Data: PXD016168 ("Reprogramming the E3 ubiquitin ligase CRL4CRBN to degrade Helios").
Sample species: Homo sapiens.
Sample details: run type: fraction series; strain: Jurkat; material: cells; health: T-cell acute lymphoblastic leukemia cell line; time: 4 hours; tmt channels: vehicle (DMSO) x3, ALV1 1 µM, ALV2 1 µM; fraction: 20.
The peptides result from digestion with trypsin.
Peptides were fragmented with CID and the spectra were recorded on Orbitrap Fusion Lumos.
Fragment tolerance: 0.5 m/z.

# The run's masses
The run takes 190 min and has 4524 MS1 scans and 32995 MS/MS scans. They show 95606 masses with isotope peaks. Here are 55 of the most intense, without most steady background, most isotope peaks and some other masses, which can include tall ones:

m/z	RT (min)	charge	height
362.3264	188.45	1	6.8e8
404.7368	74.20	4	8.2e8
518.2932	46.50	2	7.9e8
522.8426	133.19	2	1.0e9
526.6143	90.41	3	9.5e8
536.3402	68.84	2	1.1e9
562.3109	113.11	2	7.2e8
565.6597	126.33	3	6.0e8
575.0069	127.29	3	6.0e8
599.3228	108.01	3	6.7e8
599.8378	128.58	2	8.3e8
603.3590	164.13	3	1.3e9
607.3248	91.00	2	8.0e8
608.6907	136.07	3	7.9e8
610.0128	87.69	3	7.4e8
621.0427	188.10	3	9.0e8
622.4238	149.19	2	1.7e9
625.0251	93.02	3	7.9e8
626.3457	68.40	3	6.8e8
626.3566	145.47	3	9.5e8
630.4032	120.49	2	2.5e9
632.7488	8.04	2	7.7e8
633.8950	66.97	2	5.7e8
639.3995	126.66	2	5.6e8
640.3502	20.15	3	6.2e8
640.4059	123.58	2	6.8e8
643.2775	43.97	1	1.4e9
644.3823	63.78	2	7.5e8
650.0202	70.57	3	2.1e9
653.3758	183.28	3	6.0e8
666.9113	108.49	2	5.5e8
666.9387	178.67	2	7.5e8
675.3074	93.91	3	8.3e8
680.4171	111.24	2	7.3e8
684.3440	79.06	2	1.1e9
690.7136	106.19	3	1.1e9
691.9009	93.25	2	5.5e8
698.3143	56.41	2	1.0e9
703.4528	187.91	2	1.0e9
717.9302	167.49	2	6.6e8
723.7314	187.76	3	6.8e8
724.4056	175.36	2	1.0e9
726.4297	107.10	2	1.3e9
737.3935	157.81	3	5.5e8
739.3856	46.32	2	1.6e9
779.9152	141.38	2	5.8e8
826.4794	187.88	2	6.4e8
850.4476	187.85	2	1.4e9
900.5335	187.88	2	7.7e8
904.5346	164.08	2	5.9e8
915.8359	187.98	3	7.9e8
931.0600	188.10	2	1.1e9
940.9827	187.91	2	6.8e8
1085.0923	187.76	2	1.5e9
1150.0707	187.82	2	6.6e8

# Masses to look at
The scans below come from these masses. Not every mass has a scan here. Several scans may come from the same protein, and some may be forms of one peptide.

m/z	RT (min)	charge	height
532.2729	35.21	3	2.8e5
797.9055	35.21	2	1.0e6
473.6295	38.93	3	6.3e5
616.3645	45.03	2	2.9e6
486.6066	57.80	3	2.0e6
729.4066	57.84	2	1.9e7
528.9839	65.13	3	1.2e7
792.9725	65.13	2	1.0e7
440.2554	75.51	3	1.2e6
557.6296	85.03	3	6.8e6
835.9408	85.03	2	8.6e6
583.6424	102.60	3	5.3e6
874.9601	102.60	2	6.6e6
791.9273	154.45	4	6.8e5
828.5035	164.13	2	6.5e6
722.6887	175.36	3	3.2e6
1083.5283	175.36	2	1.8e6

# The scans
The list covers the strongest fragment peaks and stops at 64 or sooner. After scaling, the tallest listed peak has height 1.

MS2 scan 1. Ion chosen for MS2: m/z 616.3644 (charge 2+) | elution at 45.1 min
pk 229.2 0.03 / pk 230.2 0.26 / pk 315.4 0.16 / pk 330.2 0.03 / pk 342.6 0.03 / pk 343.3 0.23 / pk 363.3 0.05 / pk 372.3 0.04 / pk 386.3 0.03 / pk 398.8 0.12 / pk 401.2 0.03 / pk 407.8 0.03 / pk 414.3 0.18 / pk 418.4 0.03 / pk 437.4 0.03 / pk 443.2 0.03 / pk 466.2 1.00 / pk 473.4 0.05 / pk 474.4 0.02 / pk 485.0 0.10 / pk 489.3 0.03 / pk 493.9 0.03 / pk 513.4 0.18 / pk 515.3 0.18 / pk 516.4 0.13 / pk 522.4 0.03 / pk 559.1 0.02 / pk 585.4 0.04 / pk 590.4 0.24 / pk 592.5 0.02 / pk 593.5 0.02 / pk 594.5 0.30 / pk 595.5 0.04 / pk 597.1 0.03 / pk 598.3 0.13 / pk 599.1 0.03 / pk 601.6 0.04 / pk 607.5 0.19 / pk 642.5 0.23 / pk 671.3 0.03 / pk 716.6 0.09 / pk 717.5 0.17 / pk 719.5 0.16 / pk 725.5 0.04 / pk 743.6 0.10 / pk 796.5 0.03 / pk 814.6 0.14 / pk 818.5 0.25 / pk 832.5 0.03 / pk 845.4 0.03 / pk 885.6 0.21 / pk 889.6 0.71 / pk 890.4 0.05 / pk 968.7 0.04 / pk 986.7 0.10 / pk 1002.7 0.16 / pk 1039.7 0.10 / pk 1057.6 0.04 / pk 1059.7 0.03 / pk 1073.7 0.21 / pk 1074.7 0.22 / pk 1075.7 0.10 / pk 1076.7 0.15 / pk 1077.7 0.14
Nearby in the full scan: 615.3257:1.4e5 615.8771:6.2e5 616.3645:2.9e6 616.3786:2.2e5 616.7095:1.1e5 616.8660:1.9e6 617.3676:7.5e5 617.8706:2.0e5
Match: [+229.1629]-IAVETAATAR
Confidence in the match: 99%
Peak identities: {"889.6": "y(9)", "818.5": "y(8)", "590.4": "y(6)", "642.5": "b(4)", "343.3": "b(1)", "885.6": "b(7)", "607.5": "precursor-H2O²⁺", "414.3": "b(2)", "513.4": "b(3)", "315.4": "a(1)", "719.5": "y(7)", "814.6": "b(6)", "743.6": "b(5)", "986.7": "b(8)", "1039.7": "b(9)-H2O", "890.4": "y(9) M+1", "968.7": "b(8)-H2O", "1057.6": "b(9)", "725.5": "b(5)-H2O", "229.2": "y(2)-NH3", "489.3": "y(5)", "796.5": "b(6)-H2O", "418.4": "y(4)", "330.2": "y(3)-NH3", "386.3": "a(2)"}

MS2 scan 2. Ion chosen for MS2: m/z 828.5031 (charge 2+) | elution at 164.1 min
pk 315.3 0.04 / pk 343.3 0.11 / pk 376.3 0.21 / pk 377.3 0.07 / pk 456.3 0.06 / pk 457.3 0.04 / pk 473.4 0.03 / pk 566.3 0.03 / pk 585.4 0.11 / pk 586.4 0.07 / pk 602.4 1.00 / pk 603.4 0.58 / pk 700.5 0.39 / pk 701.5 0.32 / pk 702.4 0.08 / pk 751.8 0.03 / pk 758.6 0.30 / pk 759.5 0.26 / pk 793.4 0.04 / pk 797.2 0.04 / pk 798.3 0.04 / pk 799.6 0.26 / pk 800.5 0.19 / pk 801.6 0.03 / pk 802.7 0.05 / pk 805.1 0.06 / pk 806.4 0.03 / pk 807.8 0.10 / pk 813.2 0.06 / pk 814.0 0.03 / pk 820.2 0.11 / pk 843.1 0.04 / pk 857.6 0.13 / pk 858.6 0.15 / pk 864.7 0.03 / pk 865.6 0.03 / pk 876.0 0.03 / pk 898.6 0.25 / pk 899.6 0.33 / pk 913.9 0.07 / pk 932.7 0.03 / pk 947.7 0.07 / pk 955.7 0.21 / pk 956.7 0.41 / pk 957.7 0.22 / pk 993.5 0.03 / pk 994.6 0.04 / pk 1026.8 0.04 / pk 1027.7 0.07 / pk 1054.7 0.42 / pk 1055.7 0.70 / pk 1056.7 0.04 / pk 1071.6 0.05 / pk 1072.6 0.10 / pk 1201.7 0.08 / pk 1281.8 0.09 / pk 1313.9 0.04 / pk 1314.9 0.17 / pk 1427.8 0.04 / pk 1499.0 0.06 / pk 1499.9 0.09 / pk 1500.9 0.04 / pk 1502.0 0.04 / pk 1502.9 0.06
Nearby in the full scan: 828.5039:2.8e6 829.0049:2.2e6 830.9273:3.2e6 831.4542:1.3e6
Match: [+229.1629]-ILEDVVGVPEK[+229.1629]
Confidence in the match: 99%
Peak identities: {"602.4": "y(3)", "1054.7": "b(8)", "956.7": "y(7)", "700.5": "b(4)", "701.5": "y(4)", "758.6": "y(5)", "799.6": "b(5)", "898.6": "b(6)", "957.7": "y(7) M+1", "955.7": "b(7)", "376.3": "y(1)", "857.6": "y(6)", "343.3": "b(1)", "585.4": "b(3)", "702.4": "y(4) M+1", "377.3": "y(1) M+1", "456.3": "b(2)", "1071.6": "y(8)", "1026.8": "a(8)", "315.3": "a(1)", "1313.9": "y(10)"}

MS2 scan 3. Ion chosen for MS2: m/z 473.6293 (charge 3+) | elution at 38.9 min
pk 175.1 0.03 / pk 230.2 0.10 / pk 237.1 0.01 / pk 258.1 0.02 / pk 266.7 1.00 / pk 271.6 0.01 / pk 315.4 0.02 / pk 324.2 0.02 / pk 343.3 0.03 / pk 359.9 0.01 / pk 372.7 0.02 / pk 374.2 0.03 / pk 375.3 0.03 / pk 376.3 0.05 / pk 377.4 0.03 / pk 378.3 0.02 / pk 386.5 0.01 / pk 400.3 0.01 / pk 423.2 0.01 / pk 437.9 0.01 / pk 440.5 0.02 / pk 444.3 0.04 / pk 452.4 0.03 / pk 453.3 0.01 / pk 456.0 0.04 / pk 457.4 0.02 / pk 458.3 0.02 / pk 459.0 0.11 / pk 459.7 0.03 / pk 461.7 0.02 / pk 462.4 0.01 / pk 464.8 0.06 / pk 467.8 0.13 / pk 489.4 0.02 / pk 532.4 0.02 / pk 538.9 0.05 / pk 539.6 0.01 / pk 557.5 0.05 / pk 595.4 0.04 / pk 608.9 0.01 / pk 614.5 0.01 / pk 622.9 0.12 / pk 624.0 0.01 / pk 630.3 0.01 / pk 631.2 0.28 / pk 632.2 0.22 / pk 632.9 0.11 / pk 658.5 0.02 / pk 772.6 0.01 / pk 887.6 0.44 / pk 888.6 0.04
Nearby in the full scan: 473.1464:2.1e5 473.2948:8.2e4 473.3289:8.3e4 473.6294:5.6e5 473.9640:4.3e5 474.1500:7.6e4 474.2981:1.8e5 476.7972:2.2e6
Match: [+229.1629]-IATIGSDRK[+229.1629]
Confidence in the match: 90%
Peak identities: {"266.7": "y(2)²⁺", "887.6": "b(7)", "467.8": "precursor-H2O³⁺", "376.3": "y(1)", "538.9": "y(8)²⁺", "888.6": "b(7) M+1", "532.4": "y(2)"}

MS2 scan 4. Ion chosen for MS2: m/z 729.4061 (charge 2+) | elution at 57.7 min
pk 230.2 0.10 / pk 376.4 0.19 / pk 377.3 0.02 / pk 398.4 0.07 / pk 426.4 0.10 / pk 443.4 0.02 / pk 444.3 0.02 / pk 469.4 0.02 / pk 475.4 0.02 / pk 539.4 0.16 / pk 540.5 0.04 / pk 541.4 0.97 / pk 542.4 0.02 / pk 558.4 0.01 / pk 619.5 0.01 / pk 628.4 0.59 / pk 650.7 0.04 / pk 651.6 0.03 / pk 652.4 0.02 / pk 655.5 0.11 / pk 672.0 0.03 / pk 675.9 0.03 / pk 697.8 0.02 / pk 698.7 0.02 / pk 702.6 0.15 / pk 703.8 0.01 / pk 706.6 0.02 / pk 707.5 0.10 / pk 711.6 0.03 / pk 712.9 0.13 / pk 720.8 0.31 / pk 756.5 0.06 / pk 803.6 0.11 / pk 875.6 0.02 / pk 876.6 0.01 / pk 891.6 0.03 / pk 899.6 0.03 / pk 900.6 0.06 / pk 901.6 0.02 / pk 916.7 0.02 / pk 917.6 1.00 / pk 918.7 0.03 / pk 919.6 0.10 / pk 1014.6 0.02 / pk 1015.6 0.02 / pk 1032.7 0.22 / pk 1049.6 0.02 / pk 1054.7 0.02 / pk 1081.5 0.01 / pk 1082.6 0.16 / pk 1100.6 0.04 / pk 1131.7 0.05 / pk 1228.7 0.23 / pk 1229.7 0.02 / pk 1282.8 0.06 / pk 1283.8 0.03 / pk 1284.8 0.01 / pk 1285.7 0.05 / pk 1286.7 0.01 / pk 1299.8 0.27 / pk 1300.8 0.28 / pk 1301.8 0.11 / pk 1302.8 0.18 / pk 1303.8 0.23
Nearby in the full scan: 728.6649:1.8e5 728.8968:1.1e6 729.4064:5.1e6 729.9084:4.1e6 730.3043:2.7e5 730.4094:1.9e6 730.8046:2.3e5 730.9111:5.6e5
Match: [+229.1629]-PVDNTYYK[+229.1629]
Confidence in the match: 99%
Peak identities: {"917.6": "y(5)", "541.4": "b(3)", "720.8": "precursor-H2O²⁺", "1032.7": "y(6)", "376.4": "y(1)", "1082.6": "b(7)", "539.4": "y(2)", "702.6": "y(3)", "655.5": "b(4)", "803.6": "y(4)", "919.6": "b(6)", "426.4": "b(2)", "398.4": "a(2)", "900.6": "y(5)-NH3", "756.5": "b(5)", "1131.7": "y(7)", "540.5": "y(2) M+1", "918.7": "y(5) M+1", "891.6": "a(6)", "899.6": "y(5)-H2O", "542.4": "b(3) M+1", "1014.6": "y(6)-H2O", "377.3": "y(1) M+1"}

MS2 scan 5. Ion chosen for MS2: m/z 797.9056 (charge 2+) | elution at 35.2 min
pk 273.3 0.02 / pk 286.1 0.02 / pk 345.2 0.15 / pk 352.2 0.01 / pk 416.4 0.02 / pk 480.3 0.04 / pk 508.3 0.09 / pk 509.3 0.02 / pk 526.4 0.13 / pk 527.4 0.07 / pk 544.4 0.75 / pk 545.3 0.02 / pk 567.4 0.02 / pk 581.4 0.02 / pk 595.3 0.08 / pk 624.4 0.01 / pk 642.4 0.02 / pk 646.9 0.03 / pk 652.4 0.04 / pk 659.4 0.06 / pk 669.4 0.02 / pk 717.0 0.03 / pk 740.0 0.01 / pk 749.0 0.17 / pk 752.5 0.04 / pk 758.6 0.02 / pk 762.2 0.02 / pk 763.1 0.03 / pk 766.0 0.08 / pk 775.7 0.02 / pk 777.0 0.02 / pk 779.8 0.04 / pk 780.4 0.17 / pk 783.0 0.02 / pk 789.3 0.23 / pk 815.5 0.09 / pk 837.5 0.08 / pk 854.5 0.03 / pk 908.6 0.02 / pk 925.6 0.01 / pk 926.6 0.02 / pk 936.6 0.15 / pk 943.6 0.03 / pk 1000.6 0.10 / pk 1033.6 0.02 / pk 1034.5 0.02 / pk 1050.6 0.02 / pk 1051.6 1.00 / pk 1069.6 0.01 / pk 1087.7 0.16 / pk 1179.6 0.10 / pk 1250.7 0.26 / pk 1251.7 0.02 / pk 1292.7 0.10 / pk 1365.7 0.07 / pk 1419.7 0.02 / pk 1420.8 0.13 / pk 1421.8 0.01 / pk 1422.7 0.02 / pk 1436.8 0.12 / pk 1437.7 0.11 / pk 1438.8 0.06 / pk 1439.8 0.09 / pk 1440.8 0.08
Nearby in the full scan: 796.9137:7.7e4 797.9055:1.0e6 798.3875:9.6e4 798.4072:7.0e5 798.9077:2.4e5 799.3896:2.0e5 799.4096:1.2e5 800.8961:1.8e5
Match: [+229.1629]-DYSGQGVDQLQR
Confidence in the match: 99%
Peak identities: {"1051.6": "b(8)", "544.4": "y(4)", "1250.7": "y(11)", "789.3": "precursor-H2O²⁺", "780.4": "b(5)", "1087.7": "y(10)", "345.2": "b(1)", "936.6": "b(7)", "526.4": "y(4)-H2O", "1420.8": "b(11)", "1179.6": "b(9)", "1000.6": "y(9)", "1292.7": "b(10)", "815.5": "y(7)", "508.3": "b(2)", "837.5": "b(6)", "595.3": "b(3)", "659.4": "y(5)", "752.5": "a(5)", "652.4": "b(4)", "480.3": "a(2)", "943.6": "y(8)", "1034.5": "b(8)-NH3", "1033.6": "b(8)-H2O", "758.6": "y(6)", "567.4": "a(3)", "509.3": "b(2) M+1", "545.3": "y(4) M+1", "1251.7": "y(11) M+1", "416.4": "y(3)", "1421.8": "b(11) M+1", "1069.6": "y(10)-H2O", "925.6": "y(8)-H2O"}

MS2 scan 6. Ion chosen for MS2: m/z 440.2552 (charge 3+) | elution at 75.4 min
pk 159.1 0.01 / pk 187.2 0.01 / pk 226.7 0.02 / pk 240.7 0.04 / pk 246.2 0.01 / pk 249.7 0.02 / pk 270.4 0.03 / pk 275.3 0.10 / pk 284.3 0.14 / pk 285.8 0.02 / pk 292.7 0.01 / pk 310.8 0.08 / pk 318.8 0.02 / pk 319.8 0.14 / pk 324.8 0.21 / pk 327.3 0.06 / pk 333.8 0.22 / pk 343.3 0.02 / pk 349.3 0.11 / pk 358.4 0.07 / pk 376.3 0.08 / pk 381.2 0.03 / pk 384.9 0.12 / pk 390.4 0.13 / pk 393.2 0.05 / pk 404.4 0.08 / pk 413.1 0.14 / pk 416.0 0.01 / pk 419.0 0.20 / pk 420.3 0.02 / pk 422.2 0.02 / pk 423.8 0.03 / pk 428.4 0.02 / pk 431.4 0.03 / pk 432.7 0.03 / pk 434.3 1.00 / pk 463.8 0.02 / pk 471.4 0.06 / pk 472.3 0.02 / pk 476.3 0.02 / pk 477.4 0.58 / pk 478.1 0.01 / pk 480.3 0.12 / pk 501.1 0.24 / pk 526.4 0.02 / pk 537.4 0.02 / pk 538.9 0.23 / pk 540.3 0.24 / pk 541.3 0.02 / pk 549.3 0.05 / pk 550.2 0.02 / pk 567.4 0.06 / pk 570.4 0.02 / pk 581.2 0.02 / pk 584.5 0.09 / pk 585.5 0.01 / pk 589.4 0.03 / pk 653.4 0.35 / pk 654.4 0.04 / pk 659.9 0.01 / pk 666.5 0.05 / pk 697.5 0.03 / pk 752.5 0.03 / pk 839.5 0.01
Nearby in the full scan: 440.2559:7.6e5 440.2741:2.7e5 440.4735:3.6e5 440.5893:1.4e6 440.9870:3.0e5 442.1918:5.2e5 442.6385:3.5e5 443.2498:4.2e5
Match: [+229.1629]-LHSVLFM[+15.9949]AR
Confidence in the match: 99%
Peak identities: {"434.3": "precursor-H2O³⁺", "653.4": "y(5)", "540.3": "y(4)", "333.8": "b(4)²⁺", "324.8": "b(4)-H2O²⁺", "284.3": "b(3)²⁺", "390.4": "b(5)²⁺", "480.3": "b(2)", "327.3": "y(5)²⁺", "567.4": "b(3)", "393.2": "y(3)", "549.3": "b(3)-H2O", "666.5": "b(4)", "654.4": "y(5) M+1", "240.7": "b(2)²⁺", "752.5": "y(6)", "420.3": "y(7)²⁺", "541.3": "y(4) M+1", "550.2": "b(3)-H2O M+1"}

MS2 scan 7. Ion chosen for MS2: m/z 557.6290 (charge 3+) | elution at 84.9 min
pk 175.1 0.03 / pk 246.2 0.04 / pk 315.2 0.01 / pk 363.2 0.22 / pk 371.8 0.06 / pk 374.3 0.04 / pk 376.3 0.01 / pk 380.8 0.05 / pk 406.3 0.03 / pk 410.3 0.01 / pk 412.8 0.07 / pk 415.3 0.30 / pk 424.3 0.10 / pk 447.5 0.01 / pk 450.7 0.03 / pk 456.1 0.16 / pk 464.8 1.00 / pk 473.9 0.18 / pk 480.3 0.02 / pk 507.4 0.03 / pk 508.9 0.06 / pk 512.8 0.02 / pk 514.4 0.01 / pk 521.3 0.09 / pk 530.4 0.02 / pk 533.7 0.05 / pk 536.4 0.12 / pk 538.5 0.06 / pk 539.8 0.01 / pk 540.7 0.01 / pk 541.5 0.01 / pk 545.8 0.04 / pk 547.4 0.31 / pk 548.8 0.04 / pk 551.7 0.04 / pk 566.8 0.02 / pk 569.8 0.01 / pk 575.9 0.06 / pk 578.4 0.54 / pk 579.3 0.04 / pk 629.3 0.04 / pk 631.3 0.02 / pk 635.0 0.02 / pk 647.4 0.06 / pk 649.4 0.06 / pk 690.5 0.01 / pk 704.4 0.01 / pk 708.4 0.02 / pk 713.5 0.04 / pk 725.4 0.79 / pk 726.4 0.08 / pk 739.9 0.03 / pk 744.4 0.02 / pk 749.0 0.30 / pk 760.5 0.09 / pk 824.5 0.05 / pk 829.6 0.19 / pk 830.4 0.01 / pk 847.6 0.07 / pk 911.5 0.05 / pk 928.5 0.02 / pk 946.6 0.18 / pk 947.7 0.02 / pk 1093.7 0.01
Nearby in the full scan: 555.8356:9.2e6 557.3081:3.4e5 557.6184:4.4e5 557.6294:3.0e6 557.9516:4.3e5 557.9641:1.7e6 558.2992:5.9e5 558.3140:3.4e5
Match: [+229.1629]-TGTGTLSVFGM[+15.9949]QAR
Confidence in the match: 99%
Peak identities: {"464.8": "b(8)-H2O²⁺", "725.4": "y(6)", "578.4": "y(5)", "547.4": "b(9)²⁺", "415.3": "b(7)-H2O²⁺", "749.0": "b(13)²⁺", "363.2": "y(6)²⁺", "829.6": "b(7)-H2O", "946.6": "b(8)", "473.9": "b(8)²⁺", "456.1": "y(8)²⁺", "424.3": "b(7)²⁺", "760.5": "b(6)", "521.3": "y(4)", "726.4": "y(6) M+1", "847.6": "b(7)", "412.8": "y(7)²⁺", "575.9": "b(10)²⁺", "647.4": "b(5)", "538.5": "b(9)-H2O²⁺", "649.4": "b(11)²⁺", "911.5": "y(8)", "824.5": "y(7)", "713.5": "b(12)²⁺", "551.7": "precursor-H2O³⁺", "374.3": "y(3)", "246.2": "y(2)", "629.3": "b(5)-H2O", "579.3": "y(5) M+1", "175.1": "y(1)", "739.9": "b(13)-H2O²⁺", "947.7": "b(8) M+1", "708.4": "y(6)-NH3", "830.4": "b(7)-H2O M+1"}

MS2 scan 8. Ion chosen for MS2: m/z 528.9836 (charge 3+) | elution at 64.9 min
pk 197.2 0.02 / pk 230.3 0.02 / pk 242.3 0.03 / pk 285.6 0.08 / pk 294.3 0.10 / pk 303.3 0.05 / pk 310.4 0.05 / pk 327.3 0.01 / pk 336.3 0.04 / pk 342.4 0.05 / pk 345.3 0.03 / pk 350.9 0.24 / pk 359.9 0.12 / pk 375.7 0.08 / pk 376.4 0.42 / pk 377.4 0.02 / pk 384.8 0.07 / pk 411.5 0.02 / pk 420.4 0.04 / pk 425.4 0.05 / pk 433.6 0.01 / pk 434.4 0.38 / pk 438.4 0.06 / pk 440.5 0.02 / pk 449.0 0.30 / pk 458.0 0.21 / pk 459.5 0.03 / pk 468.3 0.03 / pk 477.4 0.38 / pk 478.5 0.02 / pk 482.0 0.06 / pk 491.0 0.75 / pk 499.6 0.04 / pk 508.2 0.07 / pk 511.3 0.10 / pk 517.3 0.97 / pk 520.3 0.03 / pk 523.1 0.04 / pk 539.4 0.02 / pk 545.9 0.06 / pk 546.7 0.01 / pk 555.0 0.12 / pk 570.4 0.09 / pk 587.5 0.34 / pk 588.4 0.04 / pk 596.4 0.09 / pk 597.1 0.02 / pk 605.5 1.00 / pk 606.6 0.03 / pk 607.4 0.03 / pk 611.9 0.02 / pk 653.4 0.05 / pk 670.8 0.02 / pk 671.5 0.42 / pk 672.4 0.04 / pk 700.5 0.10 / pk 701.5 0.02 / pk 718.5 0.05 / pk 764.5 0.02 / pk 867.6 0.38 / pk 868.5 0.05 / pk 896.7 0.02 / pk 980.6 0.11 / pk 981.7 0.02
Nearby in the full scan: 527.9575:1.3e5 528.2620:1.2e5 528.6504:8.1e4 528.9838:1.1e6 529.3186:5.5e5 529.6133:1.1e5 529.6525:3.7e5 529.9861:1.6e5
Match: [+229.1629]-DPQTPVLQTK[+229.1629]
Confidence in the match: 99%
Peak identities: {"605.5": "y(3)", "491.0": "b(7)²⁺", "671.5": "b(4)", "376.4": "y(1)", "434.4": "b(6)²⁺", "867.6": "b(6)", "477.4": "y(2)", "587.5": "y(3)-H2O", "449.0": "y(6)-H2O²⁺", "458.0": "y(6)²⁺", "555.0": "b(8)²⁺", "359.9": "y(4)²⁺", "980.6": "b(7)", "700.5": "y(4)-H2O", "570.4": "b(3)", "596.4": "b(9)-H2O²⁺", "384.8": "b(5)²⁺", "482.0": "b(7)-H2O²⁺", "545.9": "b(8)-H2O²⁺", "303.3": "y(3)²⁺", "868.5": "b(6) M+1", "653.4": "b(4)-H2O", "718.5": "y(4)", "672.4": "b(4) M+1", "459.5": "y(2)-H2O", "345.3": "b(1)", "606.6": "y(3) M+1", "377.4": "y(1) M+1", "701.5": "y(4)-H2O M+1", "478.5": "y(2) M+1", "981.7": "b(7) M+1"}

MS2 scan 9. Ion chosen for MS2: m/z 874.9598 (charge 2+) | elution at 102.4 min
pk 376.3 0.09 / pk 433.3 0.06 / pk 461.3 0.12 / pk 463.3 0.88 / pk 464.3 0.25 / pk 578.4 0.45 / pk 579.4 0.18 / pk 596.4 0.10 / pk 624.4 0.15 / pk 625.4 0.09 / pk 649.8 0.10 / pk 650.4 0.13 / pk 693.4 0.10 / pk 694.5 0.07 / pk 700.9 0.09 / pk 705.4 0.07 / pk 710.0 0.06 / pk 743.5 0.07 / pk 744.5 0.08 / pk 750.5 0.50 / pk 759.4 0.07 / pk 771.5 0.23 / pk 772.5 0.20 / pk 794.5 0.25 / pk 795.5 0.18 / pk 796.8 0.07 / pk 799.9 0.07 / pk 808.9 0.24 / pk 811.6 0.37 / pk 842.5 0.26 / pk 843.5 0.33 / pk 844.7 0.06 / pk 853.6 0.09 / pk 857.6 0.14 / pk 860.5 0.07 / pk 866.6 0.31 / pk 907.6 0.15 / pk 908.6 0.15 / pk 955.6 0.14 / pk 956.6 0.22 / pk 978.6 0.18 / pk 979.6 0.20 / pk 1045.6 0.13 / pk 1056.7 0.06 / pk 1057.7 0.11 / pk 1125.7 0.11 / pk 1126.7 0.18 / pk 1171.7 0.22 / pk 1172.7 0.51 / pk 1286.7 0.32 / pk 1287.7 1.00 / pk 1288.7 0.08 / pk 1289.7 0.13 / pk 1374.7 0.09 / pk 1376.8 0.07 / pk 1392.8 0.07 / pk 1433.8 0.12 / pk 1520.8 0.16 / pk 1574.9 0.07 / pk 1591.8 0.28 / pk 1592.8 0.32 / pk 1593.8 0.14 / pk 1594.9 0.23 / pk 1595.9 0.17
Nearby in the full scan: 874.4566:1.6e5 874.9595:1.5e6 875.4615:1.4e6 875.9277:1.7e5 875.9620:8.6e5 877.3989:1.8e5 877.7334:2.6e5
Match: [+229.1629]-SGSYFALTDDSK[+229.1629]
Confidence in the match: 99%
Peak identities: {"463.3": "y(2)", "578.4": "y(3)", "1286.7": "b(10)", "842.5": "b(6)", "794.5": "y(5)", "464.3": "y(2) M+1", "771.5": "b(5)", "1171.7": "b(9)", "579.4": "y(3) M+1", "978.6": "y(7)", "624.4": "b(4)", "907.6": "y(6)", "955.6": "b(7)", "461.3": "b(3)", "1125.7": "y(8)", "693.4": "y(4)", "596.4": "a(4)", "376.3": "y(1)", "743.5": "a(5)", "433.3": "a(3)", "1056.7": "b(8)"}

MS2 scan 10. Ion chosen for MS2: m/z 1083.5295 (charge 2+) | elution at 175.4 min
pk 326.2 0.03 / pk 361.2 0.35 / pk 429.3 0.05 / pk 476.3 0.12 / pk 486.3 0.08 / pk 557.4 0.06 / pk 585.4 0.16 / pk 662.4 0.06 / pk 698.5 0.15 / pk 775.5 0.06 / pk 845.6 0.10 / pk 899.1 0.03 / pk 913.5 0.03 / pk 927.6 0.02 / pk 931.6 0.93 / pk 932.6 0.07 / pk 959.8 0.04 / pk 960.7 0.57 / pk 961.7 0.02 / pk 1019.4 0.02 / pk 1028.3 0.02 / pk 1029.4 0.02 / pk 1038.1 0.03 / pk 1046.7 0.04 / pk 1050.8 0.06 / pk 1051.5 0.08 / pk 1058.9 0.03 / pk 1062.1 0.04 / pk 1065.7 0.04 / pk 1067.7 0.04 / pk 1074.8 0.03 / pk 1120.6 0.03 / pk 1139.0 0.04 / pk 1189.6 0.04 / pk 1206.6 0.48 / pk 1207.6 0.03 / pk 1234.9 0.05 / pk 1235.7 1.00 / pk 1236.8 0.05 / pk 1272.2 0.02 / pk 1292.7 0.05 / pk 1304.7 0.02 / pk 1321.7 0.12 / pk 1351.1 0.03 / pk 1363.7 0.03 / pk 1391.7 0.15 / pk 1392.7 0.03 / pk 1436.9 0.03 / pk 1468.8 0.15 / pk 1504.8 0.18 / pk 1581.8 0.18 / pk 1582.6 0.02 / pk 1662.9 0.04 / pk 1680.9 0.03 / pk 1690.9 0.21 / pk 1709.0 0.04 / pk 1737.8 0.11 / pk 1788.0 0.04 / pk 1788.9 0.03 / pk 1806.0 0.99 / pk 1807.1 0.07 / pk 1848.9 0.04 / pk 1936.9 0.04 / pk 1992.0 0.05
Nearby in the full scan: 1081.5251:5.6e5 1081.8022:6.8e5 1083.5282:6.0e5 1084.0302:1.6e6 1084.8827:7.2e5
Match: [+229.1629]-AQGVLFDC[+57.0215]DGVLWN[+0.9840]GER
Confidence in the match: 99%
Peak identities: {"1235.7": "b(9)", "1806.0": "b(14)", "931.6": "y(8)", "960.7": "b(7)", "1206.6": "y(10)", "361.2": "y(3)", "1690.9": "b(13)", "1581.8": "y(13)", "1504.8": "b(12)", "585.4": "b(4)", "1391.7": "b(11)", "1468.8": "y(12)", "698.5": "b(5)", "1321.7": "y(11)", "476.3": "y(4)", "1737.8": "y(15)", "845.6": "b(6)", "486.3": "b(3)", "1807.1": "b(14) M+1", "557.4": "a(4)", "775.5": "y(6)", "662.4": "y(5)", "1292.7": "b(10)", "1236.8": "b(9) M+1", "429.3": "b(2)", "1992.0": "b(16)", "1788.0": "b(14)-H2O", "1848.9": "y(16)-NH3", "1189.6": "y(10)-NH3", "1046.7": "y(9)", "1207.6": "y(10) M+1", "1074.8": "precursor-H2O²⁺", "913.5": "y(8)-H2O", "1392.7": "b(11) M+1", "1363.7": "a(11)", "1680.9": "y(14)", "1120.6": "b(8)", "1304.7": "y(11)-NH3", "1582.6": "y(13) M+1", "961.7": "b(7) M+1"}

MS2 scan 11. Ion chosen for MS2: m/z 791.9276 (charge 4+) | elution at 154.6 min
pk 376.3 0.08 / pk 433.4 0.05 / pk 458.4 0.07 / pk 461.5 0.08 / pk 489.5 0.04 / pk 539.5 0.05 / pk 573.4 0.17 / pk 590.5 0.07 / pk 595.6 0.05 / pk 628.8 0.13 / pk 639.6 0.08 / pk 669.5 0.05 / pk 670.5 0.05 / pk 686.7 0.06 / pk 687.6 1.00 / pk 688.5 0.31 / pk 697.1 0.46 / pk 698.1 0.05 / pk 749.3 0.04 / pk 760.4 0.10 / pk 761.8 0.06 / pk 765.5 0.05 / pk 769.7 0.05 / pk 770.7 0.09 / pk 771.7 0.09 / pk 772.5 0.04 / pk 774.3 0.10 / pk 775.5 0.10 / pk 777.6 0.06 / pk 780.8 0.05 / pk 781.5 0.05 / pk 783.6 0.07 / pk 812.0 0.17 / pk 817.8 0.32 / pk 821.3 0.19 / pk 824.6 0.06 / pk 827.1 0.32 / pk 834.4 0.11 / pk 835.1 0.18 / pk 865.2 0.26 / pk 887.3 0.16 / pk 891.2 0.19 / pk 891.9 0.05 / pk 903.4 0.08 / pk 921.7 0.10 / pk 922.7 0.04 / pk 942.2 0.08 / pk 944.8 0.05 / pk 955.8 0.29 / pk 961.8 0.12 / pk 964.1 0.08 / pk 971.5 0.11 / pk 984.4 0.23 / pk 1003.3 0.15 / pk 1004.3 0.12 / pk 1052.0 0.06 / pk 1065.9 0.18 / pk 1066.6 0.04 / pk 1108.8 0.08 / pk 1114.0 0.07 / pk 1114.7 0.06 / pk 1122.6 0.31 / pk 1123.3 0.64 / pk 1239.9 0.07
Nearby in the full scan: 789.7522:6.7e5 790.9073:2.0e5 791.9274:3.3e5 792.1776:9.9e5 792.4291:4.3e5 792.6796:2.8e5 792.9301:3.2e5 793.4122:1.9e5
Match: [+229.1629]-IDDFK[+229.1629]AEDFQIEGYNPHPTIK[+229.1629]
Confidence in the match: 99%
Peak identities: {"687.6": "y(4)", "697.1": "b(8)²⁺ or y(16)³⁺", "827.1": "b(17)³⁺", "688.5": "y(4) M+1", "1122.6": "b(15)²⁺", "955.8": "b(12)²⁺", "865.2": "y(18)³⁺", "984.4": "b(13)²⁺", "891.2": "b(11)²⁺", "1065.9": "b(14)²⁺", "573.4": "b(3)", "887.3": "y(13)²⁺", "628.8": "y(9)²⁺", "834.4": "b(10)²⁺", "921.7": "y(6)", "770.7": "b(9)²⁺", "903.4": "y(19)³⁺", "461.5": "y(6)²⁺", "376.3": "y(1)", "639.6": "b(7)²⁺", "1239.9": "b(17)²⁺", "590.5": "y(3)", "458.4": "b(2)", "824.6": "y(5)", "669.5": "y(4)-H2O", "944.8": "y(14)²⁺", "539.5": "b(5)²⁺", "922.7": "y(6) M+1", "489.5": "y(2)"}

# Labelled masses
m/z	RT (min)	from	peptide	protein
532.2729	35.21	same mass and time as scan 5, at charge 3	[+229.1629]-DYSGQGVDQLQR	TYMS
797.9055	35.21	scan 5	[+229.1629]-DYSGQGVDQLQR	TYMS
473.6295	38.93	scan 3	[+229.1629]-IATIGSDRK[+229.1629]	PPWD1
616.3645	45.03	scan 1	[+229.1629]-IAVETAATAR	GRK6
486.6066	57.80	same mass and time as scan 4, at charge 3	[+229.1629]-PVDNTYYK[+229.1629]	TPX2
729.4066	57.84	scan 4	[+229.1629]-PVDNTYYK[+229.1629]	TPX2
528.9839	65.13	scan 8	[+229.1629]-DPQTPVLQTK[+229.1629]	TPX2
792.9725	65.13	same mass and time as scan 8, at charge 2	[+229.1629]-DPQTPVLQTK[+229.1629]	TPX2
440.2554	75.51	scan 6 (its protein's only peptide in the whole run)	[+229.1629]-LHSVLFM[+15.9949]AR	COG1 (rests on one peptide)
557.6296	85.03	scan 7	[+229.1629]-TGTGTLSVFGM[+15.9949]QAR	TYMS
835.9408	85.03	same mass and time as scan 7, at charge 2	[+229.1629]-TGTGTLSVFGM[+15.9949]QAR	TYMS
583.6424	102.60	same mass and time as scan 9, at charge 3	[+229.1629]-SGSYFALTDDSK[+229.1629]	WDR4
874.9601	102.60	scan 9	[+229.1629]-SGSYFALTDDSK[+229.1629]	WDR4
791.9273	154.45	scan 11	[+229.1629]-IDDFK[+229.1629]AEDFQIEGYNPHPTIK[+229.1629]	TYMS
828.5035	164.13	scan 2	[+229.1629]-ILEDVVGVPEK[+229.1629]	TPX2
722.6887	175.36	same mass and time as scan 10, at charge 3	[+229.1629]-AQGVLFDC[+57.0215]DGVLWN[+0.9840]GER	PDXP
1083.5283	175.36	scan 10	[+229.1629]-AQGVLFDC[+57.0215]DGVLWN[+0.9840]GER	PDXP

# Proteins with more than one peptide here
- Scans 2, 4 and 8: 3 peptides of Targeting protein for Xklp2 (TPX2, Q9ULW0). These scans cover residues 76-83, 366-375 and 466-476 of its 747 residues.
- Scans 5, 7 and 11: 3 peptides of Thymidylate synthase (TYMS, P04818). These scans cover residues 51-64, 152-163 and 288-308 of its 313 residues.